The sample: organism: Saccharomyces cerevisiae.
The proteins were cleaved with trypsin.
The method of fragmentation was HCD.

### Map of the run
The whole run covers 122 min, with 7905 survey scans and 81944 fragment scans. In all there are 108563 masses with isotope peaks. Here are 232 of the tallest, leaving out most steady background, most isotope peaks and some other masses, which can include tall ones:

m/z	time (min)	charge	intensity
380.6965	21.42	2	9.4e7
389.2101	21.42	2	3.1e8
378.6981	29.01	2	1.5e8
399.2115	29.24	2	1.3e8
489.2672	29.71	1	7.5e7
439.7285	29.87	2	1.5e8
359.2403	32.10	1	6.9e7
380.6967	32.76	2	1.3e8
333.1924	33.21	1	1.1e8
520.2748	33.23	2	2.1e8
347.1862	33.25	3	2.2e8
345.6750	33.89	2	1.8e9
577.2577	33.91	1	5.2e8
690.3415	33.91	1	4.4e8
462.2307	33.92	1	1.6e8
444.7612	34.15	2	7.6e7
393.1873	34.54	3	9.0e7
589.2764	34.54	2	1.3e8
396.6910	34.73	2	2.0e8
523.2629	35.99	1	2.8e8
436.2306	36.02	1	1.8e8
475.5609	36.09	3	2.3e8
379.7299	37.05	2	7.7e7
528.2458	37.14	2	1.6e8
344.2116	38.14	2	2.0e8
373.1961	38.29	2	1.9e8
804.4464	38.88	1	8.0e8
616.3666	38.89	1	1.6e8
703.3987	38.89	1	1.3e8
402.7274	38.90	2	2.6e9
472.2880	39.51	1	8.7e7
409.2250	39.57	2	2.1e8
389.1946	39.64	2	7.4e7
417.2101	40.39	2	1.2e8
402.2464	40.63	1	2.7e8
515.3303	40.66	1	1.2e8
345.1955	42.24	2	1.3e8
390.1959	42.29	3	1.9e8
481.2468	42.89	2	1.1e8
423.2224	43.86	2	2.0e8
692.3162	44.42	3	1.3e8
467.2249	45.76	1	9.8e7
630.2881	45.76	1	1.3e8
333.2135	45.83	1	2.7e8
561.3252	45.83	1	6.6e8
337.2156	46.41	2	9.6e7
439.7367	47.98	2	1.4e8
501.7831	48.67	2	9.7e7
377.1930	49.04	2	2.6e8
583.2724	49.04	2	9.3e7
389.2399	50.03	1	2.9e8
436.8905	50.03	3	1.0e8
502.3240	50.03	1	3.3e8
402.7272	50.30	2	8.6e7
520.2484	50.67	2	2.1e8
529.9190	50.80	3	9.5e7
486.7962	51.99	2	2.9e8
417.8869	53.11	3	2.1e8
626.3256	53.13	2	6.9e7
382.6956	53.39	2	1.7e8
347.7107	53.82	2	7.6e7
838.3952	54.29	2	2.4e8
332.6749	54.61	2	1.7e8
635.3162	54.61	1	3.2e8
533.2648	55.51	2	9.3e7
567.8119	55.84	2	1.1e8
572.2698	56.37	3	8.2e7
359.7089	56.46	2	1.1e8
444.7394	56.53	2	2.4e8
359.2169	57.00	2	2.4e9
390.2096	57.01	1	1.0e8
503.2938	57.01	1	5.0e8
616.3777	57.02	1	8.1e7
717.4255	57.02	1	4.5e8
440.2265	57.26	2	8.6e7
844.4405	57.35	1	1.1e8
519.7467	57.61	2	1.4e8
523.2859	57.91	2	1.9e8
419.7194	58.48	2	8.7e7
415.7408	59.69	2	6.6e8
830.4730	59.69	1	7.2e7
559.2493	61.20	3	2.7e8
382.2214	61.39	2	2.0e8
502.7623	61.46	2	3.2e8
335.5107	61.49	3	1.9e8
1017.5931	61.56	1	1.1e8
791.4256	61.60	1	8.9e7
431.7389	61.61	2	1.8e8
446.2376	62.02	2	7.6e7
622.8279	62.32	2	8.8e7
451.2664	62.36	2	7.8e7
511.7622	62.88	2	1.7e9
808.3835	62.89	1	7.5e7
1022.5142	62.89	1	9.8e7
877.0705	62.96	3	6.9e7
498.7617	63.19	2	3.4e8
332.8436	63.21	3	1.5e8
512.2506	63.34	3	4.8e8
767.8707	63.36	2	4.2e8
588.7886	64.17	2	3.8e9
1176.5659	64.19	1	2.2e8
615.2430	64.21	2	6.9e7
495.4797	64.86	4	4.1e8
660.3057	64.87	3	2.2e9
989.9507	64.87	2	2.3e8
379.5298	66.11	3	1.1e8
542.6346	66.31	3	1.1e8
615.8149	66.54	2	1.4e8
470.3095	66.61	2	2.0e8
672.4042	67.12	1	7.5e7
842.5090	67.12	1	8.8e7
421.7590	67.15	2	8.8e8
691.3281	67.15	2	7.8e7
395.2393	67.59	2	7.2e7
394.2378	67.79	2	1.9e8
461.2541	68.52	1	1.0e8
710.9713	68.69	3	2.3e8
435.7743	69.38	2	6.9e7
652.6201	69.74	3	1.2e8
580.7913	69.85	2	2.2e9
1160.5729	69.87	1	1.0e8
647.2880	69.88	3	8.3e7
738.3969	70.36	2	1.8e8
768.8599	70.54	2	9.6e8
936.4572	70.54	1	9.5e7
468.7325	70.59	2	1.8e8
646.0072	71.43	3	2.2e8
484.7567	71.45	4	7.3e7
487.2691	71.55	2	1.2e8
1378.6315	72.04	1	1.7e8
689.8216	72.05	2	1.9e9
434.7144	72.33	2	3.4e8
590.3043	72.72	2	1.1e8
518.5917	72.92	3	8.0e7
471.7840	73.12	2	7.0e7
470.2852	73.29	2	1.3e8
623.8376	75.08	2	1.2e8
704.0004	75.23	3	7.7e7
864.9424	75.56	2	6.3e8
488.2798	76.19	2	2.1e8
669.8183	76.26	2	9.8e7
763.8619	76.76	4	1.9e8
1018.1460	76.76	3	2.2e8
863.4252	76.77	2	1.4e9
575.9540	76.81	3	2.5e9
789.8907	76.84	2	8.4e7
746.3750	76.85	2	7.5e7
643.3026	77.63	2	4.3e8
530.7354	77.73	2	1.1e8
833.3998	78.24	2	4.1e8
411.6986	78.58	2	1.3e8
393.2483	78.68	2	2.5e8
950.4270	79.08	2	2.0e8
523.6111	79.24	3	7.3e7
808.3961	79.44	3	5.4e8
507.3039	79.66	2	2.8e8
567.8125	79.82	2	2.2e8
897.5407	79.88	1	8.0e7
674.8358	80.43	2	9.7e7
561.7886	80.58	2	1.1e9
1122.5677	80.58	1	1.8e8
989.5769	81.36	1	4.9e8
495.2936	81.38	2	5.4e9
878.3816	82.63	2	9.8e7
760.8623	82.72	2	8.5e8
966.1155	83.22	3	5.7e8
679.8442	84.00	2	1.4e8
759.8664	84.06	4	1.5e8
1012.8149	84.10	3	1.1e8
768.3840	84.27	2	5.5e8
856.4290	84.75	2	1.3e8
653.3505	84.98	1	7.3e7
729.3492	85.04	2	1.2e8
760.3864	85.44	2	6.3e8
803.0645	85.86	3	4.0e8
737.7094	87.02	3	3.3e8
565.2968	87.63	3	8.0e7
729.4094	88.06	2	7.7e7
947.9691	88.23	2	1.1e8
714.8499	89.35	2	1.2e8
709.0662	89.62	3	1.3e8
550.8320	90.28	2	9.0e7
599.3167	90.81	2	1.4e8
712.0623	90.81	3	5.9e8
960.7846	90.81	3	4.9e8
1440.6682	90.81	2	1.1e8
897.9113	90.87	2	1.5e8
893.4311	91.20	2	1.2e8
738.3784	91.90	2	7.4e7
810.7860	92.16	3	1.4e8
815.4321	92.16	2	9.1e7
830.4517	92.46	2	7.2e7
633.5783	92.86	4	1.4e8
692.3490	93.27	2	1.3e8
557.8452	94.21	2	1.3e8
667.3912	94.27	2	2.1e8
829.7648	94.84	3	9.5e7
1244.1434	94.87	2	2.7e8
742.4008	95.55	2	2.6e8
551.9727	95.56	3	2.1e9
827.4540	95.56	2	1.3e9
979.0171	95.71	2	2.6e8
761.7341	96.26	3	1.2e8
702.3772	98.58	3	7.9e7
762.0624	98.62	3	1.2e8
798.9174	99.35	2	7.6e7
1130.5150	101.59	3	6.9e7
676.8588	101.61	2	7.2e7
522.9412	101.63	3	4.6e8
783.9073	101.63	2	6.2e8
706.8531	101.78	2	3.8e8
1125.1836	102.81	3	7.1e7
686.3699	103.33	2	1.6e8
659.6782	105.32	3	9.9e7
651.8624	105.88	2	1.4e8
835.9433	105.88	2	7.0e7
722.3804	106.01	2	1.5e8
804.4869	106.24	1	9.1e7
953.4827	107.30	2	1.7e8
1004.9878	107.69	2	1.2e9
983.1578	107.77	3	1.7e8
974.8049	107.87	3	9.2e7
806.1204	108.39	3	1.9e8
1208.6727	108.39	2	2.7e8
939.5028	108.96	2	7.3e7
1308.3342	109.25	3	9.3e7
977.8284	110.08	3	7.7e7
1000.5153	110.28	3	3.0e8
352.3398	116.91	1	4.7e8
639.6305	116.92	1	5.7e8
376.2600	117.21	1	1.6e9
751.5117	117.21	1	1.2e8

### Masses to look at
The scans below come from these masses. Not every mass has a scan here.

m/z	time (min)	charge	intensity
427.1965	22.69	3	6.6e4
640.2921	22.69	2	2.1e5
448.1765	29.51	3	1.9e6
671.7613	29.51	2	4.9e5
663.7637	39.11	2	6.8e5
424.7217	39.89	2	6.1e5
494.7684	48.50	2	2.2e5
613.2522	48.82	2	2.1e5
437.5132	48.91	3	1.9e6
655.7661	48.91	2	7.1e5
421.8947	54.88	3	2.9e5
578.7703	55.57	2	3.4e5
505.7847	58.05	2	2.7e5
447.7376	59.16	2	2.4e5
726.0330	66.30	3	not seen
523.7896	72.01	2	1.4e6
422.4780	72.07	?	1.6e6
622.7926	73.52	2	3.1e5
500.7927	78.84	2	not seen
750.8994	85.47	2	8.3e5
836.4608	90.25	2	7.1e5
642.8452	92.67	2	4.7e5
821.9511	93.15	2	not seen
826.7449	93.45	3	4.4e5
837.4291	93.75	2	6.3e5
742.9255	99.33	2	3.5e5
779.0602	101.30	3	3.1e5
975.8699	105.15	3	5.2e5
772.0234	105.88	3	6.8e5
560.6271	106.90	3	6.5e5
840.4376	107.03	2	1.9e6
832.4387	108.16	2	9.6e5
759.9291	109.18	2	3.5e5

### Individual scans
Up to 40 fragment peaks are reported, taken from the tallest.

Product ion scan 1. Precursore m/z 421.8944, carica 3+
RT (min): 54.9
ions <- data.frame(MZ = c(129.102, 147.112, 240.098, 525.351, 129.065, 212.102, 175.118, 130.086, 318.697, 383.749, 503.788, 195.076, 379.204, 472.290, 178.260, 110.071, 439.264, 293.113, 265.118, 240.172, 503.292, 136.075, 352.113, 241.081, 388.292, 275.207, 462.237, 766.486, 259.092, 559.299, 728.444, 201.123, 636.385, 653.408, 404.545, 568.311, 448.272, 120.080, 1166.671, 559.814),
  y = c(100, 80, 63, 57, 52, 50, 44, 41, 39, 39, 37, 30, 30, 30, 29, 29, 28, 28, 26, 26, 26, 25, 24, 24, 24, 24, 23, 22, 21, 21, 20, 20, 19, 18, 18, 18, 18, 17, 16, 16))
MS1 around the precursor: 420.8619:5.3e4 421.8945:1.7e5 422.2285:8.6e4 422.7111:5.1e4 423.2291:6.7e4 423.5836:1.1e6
Ranked matches:
1. (-17.03)-QQEEIQHIKK | 0.99
Ions assigned: 147.112 (y1); 275.207 (y2); 388.292 (y3); 525.351 (y4); 653.408 (y5); 766.486 (y6); 383.749 (y6 2+); 448.272 (y7 2+); 240.098 (b2); 129.102 (y1-H2O); 130.086 (y1-NH3); 636.385 (y5-NH3); 318.697 (y5-NH3 2+); 439.264 (y7-H2O 2+); 503.788 (y8-H2O 2+); 568.311 (y9-NH3 2+); 352.113 (b3-NH3); 212.102 (a2); 241.081 (internal EE-H2O); 259.092 (internal EE); 110.071 (imm H)

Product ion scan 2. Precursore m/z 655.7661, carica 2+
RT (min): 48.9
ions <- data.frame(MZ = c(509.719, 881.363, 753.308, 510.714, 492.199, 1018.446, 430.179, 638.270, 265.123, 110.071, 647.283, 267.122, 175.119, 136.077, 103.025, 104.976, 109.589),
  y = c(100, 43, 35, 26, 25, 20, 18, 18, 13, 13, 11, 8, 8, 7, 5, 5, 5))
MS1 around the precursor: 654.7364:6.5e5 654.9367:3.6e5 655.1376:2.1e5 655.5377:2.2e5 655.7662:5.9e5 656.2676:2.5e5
Ranked matches:
1. YEHQDMNMSR | 0.99
Ions assigned: 175.119 (y1); 638.270 (y5); 753.308 (y6); 881.363 (y7); 509.719 (y8 2+); 430.179 (b3); 265.123 (a2); 110.071 (imm H); 136.077 (imm Y)

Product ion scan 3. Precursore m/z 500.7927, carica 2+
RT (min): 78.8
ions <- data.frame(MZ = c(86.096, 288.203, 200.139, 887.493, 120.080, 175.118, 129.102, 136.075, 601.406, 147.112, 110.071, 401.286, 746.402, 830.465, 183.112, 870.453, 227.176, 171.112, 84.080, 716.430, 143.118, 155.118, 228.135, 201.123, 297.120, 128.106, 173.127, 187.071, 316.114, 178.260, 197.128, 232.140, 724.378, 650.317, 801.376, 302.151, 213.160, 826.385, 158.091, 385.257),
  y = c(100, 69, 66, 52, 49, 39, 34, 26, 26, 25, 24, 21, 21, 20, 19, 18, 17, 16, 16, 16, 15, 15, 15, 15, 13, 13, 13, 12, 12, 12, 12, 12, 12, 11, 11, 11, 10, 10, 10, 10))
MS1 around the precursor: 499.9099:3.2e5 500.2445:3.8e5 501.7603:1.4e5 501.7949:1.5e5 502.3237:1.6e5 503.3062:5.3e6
Ranked matches:
1. LGNDSILLR | 0.99
Ions assigned: 175.118 (y1); 288.203 (y2); 401.286 (y3); 601.406 (y5); 716.430 (y6); 830.465 (y7); 887.493 (y8); 171.112 (b2); 158.091 (y1-NH3); 143.118 (a2); 173.127 (internal SI-CO); 183.112 (internal SI-H2O); 201.123 (internal SI); 227.176 (internal IL); 86.096 (imm L/I)

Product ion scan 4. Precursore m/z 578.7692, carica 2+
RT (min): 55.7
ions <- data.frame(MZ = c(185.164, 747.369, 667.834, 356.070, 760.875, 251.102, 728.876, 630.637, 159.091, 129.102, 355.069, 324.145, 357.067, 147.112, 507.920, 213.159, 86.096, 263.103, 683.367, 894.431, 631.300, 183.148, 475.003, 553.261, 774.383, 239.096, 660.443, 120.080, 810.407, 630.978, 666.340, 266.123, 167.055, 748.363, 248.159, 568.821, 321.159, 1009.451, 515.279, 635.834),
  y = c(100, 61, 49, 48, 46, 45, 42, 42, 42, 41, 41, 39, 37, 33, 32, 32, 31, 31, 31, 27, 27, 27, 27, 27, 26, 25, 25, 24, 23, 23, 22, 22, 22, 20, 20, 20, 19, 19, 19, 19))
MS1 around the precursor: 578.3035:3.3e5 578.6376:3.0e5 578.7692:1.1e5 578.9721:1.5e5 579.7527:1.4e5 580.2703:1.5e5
Ranked matches:
1. FDATNTSVC[+71.0371]K | 0.90
Ions assigned: 147.112 (y1); 321.159 (y2); 894.431 (y8); 1009.451 (y9); 263.103 (b2); 129.102 (y1-H2O); 120.080 (imm F)

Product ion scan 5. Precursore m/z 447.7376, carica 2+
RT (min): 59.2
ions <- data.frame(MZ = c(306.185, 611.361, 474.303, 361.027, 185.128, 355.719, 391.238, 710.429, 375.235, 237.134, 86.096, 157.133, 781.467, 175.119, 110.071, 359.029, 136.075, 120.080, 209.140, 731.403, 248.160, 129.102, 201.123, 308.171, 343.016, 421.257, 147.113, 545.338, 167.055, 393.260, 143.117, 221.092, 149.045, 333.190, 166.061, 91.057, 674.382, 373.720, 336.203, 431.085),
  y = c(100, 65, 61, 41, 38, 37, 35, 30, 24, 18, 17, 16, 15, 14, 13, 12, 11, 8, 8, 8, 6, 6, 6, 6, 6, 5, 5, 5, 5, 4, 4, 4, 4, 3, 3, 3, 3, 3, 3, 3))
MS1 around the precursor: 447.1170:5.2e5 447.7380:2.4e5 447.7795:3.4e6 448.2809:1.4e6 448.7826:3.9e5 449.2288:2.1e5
Ranked matches:
1. YGEVISAR | 0.90
Ions assigned: 175.119 (y1); 333.190 (y3); 545.338 (y5); 674.382 (y6); 731.403 (y7); 221.092 (b2); 86.096 (imm L/I); 136.075 (imm Y)

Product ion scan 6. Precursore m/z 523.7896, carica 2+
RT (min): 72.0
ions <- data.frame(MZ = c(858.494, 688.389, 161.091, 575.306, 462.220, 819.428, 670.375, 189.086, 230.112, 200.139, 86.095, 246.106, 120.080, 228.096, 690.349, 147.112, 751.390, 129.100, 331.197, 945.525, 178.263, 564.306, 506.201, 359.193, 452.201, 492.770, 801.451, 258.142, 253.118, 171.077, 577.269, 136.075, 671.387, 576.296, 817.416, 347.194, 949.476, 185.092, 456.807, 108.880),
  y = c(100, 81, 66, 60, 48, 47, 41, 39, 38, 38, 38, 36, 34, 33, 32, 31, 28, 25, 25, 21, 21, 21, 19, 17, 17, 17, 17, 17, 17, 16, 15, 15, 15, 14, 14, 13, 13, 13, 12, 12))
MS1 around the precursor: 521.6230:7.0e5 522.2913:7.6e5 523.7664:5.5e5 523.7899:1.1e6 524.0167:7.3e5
Ranked matches:
1. TSGLIIDAEK | 0.99
Ions assigned: 147.112 (y1); 347.194 (y3); 462.220 (y4); 575.306 (y5); 688.389 (y6); 858.494 (y8); 945.525 (y9); 189.086 (b2); 246.106 (b3); 359.193 (b4); 258.142 (y2-H2O); 670.375 (y6-H2O); 171.077 (b2-H2O); 228.096 (b3-H2O); 161.091 (a2); 331.197 (a4); 86.095 (imm L/I)

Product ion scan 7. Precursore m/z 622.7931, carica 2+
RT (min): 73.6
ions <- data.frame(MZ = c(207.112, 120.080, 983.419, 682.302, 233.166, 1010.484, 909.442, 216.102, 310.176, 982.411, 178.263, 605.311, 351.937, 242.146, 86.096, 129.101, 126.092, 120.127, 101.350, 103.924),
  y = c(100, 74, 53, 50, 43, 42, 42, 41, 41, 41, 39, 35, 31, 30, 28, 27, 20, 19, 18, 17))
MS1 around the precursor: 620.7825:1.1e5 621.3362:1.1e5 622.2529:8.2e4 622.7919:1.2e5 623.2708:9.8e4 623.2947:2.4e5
Ranked matches:
1. SFTNIEQDYK | 0.90
Ions assigned: 310.176 (y2); 682.302 (y5); 909.442 (y7); 1010.484 (y8); 129.101 (y1-H2O); 207.112 (a2); 86.096 (imm L/I); 120.080 (imm F)

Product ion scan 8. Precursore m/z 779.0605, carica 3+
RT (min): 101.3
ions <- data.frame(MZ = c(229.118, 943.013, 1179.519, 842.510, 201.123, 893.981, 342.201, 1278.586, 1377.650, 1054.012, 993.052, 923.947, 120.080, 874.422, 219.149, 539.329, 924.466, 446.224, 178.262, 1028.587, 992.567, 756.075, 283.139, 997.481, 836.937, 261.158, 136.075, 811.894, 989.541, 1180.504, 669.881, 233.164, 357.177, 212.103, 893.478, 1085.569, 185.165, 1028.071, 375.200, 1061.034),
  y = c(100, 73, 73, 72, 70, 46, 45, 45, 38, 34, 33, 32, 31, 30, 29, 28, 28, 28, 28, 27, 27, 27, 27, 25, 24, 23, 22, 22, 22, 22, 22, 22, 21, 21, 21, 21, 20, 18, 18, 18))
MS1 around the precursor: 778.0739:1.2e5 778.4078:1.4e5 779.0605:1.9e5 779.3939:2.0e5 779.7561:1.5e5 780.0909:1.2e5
Ranked matches:
1. VELFVQEIVVSEEDSEKNNK | 0.90
Ions assigned: 261.158 (y2); 375.200 (y3); 1179.519 (y10); 1278.586 (y11); 1377.650 (y12); 874.422 (y15 2+); 923.947 (y16 2+); 997.481 (y17 2+); 1054.012 (y18 2+); 229.118 (b2); 342.201 (b3); 201.123 (a2); 357.177 (internal VQE); 120.080 (imm F)

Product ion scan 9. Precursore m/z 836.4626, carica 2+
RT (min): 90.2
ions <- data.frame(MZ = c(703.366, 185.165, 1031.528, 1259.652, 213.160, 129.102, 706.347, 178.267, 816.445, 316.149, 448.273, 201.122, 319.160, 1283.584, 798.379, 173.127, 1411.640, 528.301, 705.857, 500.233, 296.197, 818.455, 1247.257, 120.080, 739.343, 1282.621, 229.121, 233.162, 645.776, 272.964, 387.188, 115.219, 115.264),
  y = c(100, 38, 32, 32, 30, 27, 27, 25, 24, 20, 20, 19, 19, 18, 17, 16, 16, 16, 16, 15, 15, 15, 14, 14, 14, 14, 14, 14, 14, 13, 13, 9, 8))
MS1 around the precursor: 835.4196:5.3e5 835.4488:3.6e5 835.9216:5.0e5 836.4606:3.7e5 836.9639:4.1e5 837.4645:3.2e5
Ranked matches:
1. LVTVDISQIPTSVDGK | 0.90
Ions assigned: 319.160 (y3); 703.366 (y7); 816.445 (y8); 1031.528 (y10); 1259.652 (y12); 213.160 (b2); 528.301 (b5); 129.102 (y1-H2O); 296.197 (b3-H2O); 185.165 (a2); 173.127 (internal VT-CO); 201.122 (internal VT); 316.149 (internal TVD); 500.233 (internal PTSVD)

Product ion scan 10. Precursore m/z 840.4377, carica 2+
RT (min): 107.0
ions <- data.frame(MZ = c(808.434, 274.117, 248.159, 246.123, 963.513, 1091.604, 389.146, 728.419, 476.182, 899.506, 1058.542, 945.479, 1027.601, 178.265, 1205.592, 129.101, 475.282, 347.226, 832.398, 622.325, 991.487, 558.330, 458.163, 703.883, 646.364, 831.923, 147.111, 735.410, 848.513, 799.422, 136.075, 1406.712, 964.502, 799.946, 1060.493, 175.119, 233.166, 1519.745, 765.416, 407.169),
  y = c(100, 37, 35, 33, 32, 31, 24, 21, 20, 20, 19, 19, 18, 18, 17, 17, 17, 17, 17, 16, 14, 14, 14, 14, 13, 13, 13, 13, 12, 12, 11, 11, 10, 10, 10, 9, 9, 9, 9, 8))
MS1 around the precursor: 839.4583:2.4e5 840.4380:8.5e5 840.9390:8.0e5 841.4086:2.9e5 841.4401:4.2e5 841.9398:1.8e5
Ranked matches:
1. SWDSLKDLIM(+15.99)QVTK | 0.99
Ions assigned: 147.111 (y1); 248.159 (y2); 347.226 (y3); 475.282 (y4); 622.325 (y5); 735.410 (y6); 963.513 (y8); 1091.604 (y9); 646.364 (y11 2+); 703.883 (y12 2+); 274.117 (b2); 389.146 (b3); 476.182 (b4); 832.398 (b7); 945.479 (b8); 1058.542 (b9); 1205.592 (b10); 129.101 (y1-H2O); 458.163 (b4-H2O); 246.123 (a2); 808.434 (p-CH4SO 2+); 831.923 (p-NH3 2+)

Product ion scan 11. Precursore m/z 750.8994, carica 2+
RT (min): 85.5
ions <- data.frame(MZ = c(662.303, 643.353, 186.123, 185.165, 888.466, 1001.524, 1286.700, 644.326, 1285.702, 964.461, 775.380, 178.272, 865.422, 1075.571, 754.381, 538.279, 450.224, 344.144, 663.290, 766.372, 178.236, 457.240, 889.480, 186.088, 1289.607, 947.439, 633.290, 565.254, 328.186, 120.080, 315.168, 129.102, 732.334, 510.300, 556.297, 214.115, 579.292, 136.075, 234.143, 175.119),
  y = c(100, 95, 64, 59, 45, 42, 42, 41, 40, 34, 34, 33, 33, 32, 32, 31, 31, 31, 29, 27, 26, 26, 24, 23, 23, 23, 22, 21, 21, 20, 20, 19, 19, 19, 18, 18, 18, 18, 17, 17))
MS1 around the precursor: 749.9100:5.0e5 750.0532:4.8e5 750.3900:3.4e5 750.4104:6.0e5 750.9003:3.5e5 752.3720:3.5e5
Ranked matches:
1. GQSNLILLPN(+0.98)STDK | 0.80
2. something unlisted | 0.20
Ions assigned: 450.224 (y4); 565.254 (y5); 662.303 (y6); 775.380 (y7); 888.466 (y8); 186.088 (b2); 129.102 (y1-H2O)

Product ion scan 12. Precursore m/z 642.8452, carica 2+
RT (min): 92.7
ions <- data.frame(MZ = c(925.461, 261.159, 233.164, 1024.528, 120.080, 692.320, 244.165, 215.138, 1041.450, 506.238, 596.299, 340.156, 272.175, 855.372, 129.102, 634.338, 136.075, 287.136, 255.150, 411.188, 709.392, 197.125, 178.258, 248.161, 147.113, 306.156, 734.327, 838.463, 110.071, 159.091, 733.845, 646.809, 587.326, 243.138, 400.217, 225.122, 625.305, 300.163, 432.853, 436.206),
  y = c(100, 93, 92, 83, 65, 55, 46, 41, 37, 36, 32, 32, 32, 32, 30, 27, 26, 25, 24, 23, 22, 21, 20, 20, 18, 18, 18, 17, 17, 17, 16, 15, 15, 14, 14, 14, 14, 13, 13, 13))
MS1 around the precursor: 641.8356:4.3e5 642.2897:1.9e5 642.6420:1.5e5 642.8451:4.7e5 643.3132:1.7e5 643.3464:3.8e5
Ranked matches:
1. LFVSELSFQSK | 0.85
2. something unlisted | 0.15
Ions assigned: 147.113 (y1); 596.299 (y5); 709.392 (y6); 925.461 (y8); 1024.528 (y9); 261.159 (b2); 129.102 (y1-H2O); 233.164 (a2); 634.338 (p-NH3 2+); 120.080 (imm F)

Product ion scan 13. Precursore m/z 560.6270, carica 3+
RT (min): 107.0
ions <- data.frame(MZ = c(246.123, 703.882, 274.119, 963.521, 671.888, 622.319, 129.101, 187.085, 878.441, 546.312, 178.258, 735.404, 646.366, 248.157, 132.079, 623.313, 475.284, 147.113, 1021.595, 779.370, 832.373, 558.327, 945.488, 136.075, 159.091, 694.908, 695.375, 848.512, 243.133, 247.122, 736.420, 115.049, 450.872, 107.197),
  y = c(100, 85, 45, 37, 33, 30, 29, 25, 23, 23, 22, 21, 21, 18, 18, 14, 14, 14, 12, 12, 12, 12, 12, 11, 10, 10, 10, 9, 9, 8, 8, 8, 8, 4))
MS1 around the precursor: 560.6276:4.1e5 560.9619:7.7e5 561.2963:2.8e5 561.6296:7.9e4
Same neutral mass as scan 10, at another charge and at about the same time. Shared peaks include scan 10's y1, y2, y4, y5, y6, y8, y11 2+ and y12 2+.
Ranked matches:
1. SWDSLKDLIM(+15.99)QVTK | 0.99
Ions assigned: 147.113 (y1); 248.157 (y2); 475.284 (y4); 622.319 (y5); 735.404 (y6); 963.521 (y8); 546.312 (y9 2+); 646.366 (y11 2+); 703.882 (y12 2+); 274.119 (b2); 832.373 (b7); 129.101 (y1-H2O); 558.327 (y5-CH4SO); 695.375 (y12-NH3 2+); 246.123 (a2); 159.091 (imm W)

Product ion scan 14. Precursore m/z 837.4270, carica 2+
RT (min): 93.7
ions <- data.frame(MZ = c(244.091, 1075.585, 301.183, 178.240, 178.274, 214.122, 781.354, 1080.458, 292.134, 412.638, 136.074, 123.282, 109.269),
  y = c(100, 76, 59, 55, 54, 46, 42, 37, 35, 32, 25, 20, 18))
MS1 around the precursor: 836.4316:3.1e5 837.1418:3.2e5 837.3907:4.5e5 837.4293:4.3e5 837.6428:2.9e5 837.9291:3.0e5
Ranked matches:
1. NELNQLNAFLDTPGK | 0.60
2. something unlisted | 0.40
Ions assigned: 301.183 (y3); 1075.585 (y10); 244.091 (b2)

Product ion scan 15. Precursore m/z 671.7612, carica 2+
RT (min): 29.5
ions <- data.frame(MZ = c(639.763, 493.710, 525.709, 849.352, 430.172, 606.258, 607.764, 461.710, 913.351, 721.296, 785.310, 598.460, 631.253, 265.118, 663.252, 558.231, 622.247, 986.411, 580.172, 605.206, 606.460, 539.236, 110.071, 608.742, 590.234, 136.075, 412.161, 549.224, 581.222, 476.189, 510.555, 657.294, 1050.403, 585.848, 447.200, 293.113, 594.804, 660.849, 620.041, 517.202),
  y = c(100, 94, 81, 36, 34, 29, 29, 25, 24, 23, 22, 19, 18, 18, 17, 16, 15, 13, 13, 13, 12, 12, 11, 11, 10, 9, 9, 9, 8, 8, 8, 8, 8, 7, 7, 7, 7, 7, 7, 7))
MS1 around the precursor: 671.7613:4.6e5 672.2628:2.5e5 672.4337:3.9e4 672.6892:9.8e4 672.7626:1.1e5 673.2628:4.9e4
Against scan 2, this peptide measures about 31.99 Da heavier. The peaks in common include scan 2's b3. Moved by the same mass, divided by the ion's charge: that scan's y7 to 913.351, y8 2+ to 525.709.
Ranked matches:
1. YEHQDM(+15.99)NM(+15.99)SR | 0.90
Ions assigned: 913.351 (y7); 1050.403 (y8); 525.709 (y8 2+); 590.234 (y9 2+); 293.113 (b2); 430.172 (b3); 558.231 (b4); 721.296 (y6-CH4SO); 849.352 (y7-CH4SO); 986.411 (y8-CH4SO); 493.710 (y8-CH4SO 2+); 581.222 (y9-H2O 2+); 412.161 (b3-H2O); 265.118 (a2); 639.763 (p-CH4SO 2+); 663.252 (p-NH3 2+); 110.071 (imm H); 136.075 (imm Y)

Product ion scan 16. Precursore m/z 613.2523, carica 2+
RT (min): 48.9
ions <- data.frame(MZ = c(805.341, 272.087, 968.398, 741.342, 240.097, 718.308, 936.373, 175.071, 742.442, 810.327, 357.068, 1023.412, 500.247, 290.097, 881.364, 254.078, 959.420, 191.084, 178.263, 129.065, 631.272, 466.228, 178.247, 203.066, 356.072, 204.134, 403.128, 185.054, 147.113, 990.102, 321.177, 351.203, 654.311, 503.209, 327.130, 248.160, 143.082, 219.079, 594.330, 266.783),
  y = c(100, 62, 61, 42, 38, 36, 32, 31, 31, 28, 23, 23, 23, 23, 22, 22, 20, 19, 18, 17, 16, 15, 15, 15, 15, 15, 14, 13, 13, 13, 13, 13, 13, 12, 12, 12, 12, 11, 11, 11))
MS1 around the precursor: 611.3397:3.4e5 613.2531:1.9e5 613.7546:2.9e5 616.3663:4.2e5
Ranked matches:
1. EQSADDNDFGK | 0.99
Ions assigned: 147.113 (y1); 204.134 (y2); 351.203 (y3); 466.228 (y4); 810.327 (y7); 881.364 (y8); 968.398 (y9); 240.097 (b2-H2O); 327.130 (b3-H2O)

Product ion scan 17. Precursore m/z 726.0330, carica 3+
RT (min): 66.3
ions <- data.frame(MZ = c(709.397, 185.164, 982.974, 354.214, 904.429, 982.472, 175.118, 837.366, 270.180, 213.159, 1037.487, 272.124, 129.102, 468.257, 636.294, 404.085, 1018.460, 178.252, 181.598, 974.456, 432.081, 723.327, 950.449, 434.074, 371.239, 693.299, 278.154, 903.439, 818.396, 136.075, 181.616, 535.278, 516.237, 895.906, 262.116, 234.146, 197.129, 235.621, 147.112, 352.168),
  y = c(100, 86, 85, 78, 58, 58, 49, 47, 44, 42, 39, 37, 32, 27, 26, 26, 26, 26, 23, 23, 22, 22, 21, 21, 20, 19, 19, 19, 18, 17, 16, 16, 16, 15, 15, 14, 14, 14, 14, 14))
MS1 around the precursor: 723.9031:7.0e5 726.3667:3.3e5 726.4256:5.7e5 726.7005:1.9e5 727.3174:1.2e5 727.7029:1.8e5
Ranked matches:
1. LVGVGN(+0.98)GKEGNISINSGSGNSSK | 0.90
Ions assigned: 147.112 (y1); 234.146 (y2); 636.294 (y7); 723.327 (y8); 837.366 (y9); 950.449 (y10); 1037.487 (y11); 818.396 (y17 2+); 904.429 (y19 2+); 982.472 (y21 2+); 213.159 (b2); 270.180 (b3); 129.102 (y1-H2O); 895.906 (y19-NH3 2+); 709.397 (b8-NH3); 185.164 (a2); 272.124 (internal VGN(+0.98)); 982.974 (y21 2+ iso1)

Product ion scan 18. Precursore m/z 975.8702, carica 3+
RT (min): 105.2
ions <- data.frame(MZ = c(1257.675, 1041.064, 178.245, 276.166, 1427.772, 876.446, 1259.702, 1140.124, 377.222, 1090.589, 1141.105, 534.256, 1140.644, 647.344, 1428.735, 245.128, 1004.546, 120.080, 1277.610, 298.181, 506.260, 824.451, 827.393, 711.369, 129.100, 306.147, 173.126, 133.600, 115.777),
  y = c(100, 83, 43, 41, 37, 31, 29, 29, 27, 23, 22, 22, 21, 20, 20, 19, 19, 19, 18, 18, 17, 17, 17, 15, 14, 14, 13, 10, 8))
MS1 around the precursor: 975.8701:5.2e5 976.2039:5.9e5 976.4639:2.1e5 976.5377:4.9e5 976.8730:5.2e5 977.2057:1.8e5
Ranked matches:
1. FTGVEIVVPDVTQLGLPGVKPSSTLDTR | 0.90
Ions assigned: 276.166 (y2); 876.446 (y8); 1004.546 (y9); 1427.772 (y14); 1041.064 (y20 2+); 1090.589 (y21 2+); 1140.124 (y22 2+); 306.147 (b3); 534.256 (b5); 647.344 (b6); 1257.675 (b12); 1259.702 (b25-NH3 2+); 506.260 (a5); 120.080 (imm F)

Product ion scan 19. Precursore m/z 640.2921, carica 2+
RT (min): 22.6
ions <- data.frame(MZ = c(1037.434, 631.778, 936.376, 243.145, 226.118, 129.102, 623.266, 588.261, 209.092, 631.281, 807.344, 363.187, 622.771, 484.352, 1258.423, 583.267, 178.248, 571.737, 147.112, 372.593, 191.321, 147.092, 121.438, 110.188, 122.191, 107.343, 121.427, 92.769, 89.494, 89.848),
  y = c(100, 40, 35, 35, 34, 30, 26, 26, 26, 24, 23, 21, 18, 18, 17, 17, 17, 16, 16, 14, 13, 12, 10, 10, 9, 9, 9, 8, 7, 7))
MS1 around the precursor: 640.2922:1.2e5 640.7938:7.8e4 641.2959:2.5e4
Ranked matches:
1. NKTENNSESEK | 0.99
Ions assigned: 147.112 (y1); 363.187 (y3); 807.344 (y7); 936.376 (y8); 1037.434 (y9); 583.267 (y10 2+); 243.145 (b2); 129.102 (y1-H2O); 226.118 (b2-NH3); 631.281 (p-H2O 2+); 631.778 (p-NH3 2+)

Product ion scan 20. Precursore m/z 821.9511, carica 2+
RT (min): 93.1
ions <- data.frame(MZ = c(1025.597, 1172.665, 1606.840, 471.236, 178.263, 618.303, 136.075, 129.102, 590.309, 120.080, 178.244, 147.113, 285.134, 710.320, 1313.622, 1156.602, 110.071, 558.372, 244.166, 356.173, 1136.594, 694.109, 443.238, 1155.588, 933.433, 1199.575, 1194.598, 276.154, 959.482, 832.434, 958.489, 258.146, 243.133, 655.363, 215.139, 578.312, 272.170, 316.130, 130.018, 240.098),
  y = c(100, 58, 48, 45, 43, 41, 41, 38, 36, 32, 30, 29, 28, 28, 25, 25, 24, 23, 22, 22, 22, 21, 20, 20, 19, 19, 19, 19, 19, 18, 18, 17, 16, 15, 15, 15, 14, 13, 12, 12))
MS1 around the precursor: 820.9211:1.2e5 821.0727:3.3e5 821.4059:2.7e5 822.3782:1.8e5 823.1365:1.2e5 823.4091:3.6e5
Ranked matches:
1. VYAHFPINVNIVEK | 0.90
Ions assigned: 147.113 (y1); 276.154 (y2); 1025.597 (y9); 1172.665 (y10); 655.363 (y11 2+); 471.236 (b4); 618.303 (b5); 1155.588 (b10); 129.102 (y1-H2O); 258.146 (y2-H2O); 443.238 (a4); 590.309 (a5); 285.134 (internal HF); 356.173 (internal AHF); 110.071 (imm H); 120.080 (imm F); 136.075 (imm Y)

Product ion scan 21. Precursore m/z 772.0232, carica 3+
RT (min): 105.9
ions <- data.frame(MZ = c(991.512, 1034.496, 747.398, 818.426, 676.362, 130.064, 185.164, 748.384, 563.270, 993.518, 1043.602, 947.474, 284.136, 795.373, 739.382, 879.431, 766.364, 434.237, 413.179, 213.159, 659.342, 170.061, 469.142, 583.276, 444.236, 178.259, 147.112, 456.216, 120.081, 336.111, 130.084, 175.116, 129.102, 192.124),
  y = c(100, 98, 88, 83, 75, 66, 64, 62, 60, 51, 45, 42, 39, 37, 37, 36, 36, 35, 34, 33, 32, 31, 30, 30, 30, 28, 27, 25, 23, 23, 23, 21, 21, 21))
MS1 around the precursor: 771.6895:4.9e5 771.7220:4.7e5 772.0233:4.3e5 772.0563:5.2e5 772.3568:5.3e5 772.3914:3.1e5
Ranked matches: no peptide assigned

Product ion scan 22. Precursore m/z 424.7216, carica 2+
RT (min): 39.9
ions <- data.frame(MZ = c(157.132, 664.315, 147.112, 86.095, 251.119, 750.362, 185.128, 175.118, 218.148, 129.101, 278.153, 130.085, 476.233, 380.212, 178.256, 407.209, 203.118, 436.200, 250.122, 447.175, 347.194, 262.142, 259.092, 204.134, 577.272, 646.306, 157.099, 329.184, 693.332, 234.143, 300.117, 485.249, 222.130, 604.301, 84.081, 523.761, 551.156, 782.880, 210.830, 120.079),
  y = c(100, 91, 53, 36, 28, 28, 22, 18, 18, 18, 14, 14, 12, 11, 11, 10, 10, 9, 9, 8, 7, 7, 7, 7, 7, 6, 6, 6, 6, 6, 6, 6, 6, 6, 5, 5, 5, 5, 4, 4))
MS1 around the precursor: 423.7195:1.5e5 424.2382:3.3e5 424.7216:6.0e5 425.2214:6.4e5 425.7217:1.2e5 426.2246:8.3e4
Ranked matches:
1. AISTEEAK | 0.99
Ions assigned: 147.112 (y1); 218.148 (y2); 347.194 (y3); 476.233 (y4); 577.272 (y5); 664.315 (y6); 185.128 (b2); 129.101 (y1-H2O); 130.085 (y1-NH3); 329.184 (y3-H2O); 646.306 (y6-H2O); 157.132 (a2); 259.092 (internal EE); 84.081 (imm K-NH3); 86.095 (imm L/I)

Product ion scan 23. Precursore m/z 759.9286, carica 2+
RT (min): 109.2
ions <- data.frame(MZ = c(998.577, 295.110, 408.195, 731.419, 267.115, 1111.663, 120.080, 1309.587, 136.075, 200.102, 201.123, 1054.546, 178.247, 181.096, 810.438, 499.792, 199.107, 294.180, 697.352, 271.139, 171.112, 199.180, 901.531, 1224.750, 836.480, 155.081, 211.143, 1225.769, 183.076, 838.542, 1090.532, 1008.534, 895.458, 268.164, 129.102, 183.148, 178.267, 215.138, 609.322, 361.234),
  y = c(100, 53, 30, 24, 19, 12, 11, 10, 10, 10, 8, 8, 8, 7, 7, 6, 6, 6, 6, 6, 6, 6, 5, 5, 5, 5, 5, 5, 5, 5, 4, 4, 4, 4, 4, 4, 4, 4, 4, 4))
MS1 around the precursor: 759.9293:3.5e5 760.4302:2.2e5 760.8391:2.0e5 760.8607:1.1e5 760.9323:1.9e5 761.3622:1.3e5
Ranked matches:
1. MYILPGIPQLFAR | 0.90
Ions assigned: 731.419 (y6); 901.531 (y8); 998.577 (y9); 499.792 (y9 2+); 1111.663 (y10); 1224.750 (y11); 295.110 (b2); 408.195 (b3); 267.115 (a2); 155.081 (internal PG); 171.112 (internal GI); 183.148 (internal LP-CO); 211.143 (internal LP); 268.164 (internal LPG); 120.080 (imm F); 136.075 (imm Y)

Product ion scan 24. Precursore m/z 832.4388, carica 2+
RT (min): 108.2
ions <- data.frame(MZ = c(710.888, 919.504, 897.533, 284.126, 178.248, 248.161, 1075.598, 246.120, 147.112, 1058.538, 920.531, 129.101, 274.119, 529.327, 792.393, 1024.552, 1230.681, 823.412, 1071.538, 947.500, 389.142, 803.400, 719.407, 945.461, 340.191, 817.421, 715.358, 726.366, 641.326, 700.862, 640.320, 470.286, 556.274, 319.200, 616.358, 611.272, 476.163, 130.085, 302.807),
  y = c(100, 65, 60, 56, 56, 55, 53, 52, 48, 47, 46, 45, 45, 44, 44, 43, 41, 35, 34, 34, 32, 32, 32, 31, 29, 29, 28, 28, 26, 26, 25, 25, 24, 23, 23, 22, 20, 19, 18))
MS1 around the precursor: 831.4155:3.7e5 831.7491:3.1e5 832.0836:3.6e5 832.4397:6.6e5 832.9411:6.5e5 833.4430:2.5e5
Against scan 13, the neutral mass is about 16.00 Da lighter. Shared peaks include scan 13's b2, y1 and y2. Moved by the same mass: scan 13's y6 to 719.407.
Ranked matches:
1. SWDSLKDLIMQVTK | 0.99
Ions assigned: 147.112 (y1); 248.161 (y2); 719.407 (y6); 947.500 (y8); 1075.598 (y9); 274.119 (b2); 389.142 (b3); 945.461 (b8); 1058.538 (b9); 129.101 (y1-H2O); 130.085 (y1-NH3); 246.120 (a2)

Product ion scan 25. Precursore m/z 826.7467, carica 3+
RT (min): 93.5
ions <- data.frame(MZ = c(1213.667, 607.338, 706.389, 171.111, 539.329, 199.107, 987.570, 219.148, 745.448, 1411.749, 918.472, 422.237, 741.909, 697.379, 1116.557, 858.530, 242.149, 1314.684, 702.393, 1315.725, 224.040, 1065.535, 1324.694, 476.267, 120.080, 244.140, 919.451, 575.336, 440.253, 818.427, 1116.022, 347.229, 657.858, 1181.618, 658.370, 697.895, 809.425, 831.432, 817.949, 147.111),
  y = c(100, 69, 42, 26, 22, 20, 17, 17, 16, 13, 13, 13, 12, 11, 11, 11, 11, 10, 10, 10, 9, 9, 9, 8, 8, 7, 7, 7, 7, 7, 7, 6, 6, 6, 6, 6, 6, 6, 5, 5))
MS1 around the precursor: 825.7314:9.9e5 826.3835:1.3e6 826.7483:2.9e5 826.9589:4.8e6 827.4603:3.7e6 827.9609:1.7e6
Ranked matches: unidentified

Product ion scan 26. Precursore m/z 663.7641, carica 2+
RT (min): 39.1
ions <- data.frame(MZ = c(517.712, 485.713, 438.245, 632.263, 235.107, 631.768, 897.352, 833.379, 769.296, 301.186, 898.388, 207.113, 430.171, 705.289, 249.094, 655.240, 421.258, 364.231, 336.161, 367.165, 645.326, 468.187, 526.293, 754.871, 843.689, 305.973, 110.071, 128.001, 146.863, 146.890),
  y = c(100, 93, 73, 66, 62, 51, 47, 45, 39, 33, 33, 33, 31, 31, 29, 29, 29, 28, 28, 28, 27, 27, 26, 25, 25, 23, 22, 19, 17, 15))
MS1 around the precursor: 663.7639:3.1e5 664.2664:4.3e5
Ranked matches:
1. YEHQDMNM(+15.99)SR | 0.50
2. YEHQDM(+15.99)NMSR | 0.40
Ions assigned for the leading candidate: 769.296 (y6); 897.352 (y7); 517.712 (y8 2+); 430.171 (b3); 485.713 (y8-CH4SO 2+); 631.768 (p-CH4SO 2+); 655.240 (p-NH3 2+); 110.071 (imm H); 632.263 (p-CH4SO 2+ iso1)

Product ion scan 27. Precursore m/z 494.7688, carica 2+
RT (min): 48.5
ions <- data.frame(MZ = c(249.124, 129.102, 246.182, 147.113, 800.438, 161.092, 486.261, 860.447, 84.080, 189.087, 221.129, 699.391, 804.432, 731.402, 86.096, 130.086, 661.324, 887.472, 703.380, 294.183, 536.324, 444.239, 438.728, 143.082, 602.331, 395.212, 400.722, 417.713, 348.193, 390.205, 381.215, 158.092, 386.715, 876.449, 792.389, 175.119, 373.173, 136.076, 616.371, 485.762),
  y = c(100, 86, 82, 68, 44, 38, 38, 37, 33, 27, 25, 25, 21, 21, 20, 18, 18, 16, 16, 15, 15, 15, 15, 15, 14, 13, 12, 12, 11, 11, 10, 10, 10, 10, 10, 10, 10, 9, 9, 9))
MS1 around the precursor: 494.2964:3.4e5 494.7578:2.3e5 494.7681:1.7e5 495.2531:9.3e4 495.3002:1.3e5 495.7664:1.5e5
Ranked matches:
1. KEDLINEK | 0.99
Ions assigned: 147.113 (y1); 390.205 (y3); 616.371 (y5); 731.402 (y6); 860.447 (y7); 373.173 (b3); 486.261 (b4); 129.102 (y1-H2O); 130.086 (y1-NH3); 348.193 (b6-H2O 2+); 485.762 (p-H2O 2+); 84.080 (imm K-NH3); 86.096 (imm L/I)

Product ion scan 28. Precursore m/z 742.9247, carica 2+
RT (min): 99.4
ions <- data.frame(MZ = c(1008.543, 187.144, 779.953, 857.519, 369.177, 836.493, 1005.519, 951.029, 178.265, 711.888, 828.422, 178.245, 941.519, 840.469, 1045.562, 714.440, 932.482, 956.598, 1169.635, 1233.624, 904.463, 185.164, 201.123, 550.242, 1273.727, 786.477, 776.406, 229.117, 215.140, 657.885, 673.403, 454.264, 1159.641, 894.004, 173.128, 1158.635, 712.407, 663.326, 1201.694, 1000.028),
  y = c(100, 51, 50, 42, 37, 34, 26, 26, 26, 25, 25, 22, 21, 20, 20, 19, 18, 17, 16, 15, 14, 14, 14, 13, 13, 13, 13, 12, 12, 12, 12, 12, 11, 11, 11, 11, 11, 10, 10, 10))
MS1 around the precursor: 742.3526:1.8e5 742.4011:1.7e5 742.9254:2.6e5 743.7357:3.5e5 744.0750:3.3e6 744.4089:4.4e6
Ranked matches:
1. VLNSDVAINALLSR | 0.90
Ions assigned: 673.403 (y6); 786.477 (y7); 857.519 (y8); 956.598 (y9); 1158.635 (y11); 185.164 (a2); 1159.641 (y11 iso1)

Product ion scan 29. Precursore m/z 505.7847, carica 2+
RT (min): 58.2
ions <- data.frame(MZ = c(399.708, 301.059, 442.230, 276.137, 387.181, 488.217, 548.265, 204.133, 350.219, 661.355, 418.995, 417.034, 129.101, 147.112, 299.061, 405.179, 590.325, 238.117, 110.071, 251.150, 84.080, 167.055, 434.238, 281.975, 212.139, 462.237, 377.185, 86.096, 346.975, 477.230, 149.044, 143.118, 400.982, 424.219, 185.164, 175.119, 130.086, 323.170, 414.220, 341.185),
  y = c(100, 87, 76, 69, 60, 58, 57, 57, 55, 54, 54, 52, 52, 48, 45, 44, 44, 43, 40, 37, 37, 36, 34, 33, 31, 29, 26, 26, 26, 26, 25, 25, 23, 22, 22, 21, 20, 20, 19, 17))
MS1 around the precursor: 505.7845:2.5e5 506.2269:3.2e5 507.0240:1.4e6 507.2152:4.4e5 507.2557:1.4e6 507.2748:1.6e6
Ranked matches:
1. VLHIAGTN(+0.98)GK | 0.95
Ions assigned: 147.112 (y1); 204.133 (y2); 477.230 (y5); 548.265 (y6); 661.355 (y7); 399.708 (y8 2+); 350.219 (b3); 129.101 (y1-H2O); 130.086 (y1-NH3); 424.219 (b9-NH3 2+); 185.164 (a2); 84.080 (imm K-NH3); 86.096 (imm L/I); 110.071 (imm H)

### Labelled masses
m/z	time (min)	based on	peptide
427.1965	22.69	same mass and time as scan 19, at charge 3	NKTENNSESEK
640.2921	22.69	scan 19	NKTENNSESEK
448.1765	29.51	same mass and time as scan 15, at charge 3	YEHQDM(+15.99)NM(+15.99)SR
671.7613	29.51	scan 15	YEHQDM(+15.99)NM(+15.99)SR
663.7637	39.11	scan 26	YEHQDMNM(+15.99)SR (site uncertain)
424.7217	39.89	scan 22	AISTEEAK
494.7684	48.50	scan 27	KEDLINEK
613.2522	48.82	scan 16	EQSADDNDFGK
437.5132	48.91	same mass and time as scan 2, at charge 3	YEHQDMNMSR
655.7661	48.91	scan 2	YEHQDMNMSR
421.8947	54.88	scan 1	(-17.03)-QQEEIQHIKK
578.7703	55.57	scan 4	FDATNTSVC[+71.0371]K
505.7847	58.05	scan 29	VLHIAGTN(+0.98)GK
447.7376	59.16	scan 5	YGEVISAR
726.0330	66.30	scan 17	LVGVGN(+0.98)GKEGNISINSGSGNSSK
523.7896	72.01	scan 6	TSGLIIDAEK
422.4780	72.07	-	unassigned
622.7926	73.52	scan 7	SFTNIEQDYK
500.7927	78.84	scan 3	LGNDSILLR
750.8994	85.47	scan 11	GQSNLILLPN(+0.98)STDK (uncertain)
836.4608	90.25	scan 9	LVTVDISQIPTSVDGK
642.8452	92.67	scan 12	LFVSELSFQSK
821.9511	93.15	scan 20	VYAHFPINVNIVEK
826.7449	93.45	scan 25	unassigned
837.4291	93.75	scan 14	NELNQLNAFLDTPGK (uncertain)
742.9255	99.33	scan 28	VLNSDVAINALLSR
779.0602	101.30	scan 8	VELFVQEIVVSEEDSEKNNK
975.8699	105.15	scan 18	FTGVEIVVPDVTQLGLPGVKPSSTLDTR
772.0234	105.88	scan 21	unassigned
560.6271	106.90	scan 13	SWDSLKDLIM(+15.99)QVTK
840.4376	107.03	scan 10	SWDSLKDLIM(+15.99)QVTK
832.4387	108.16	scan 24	SWDSLKDLIMQVTK
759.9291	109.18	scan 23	MYILPGIPQLFAR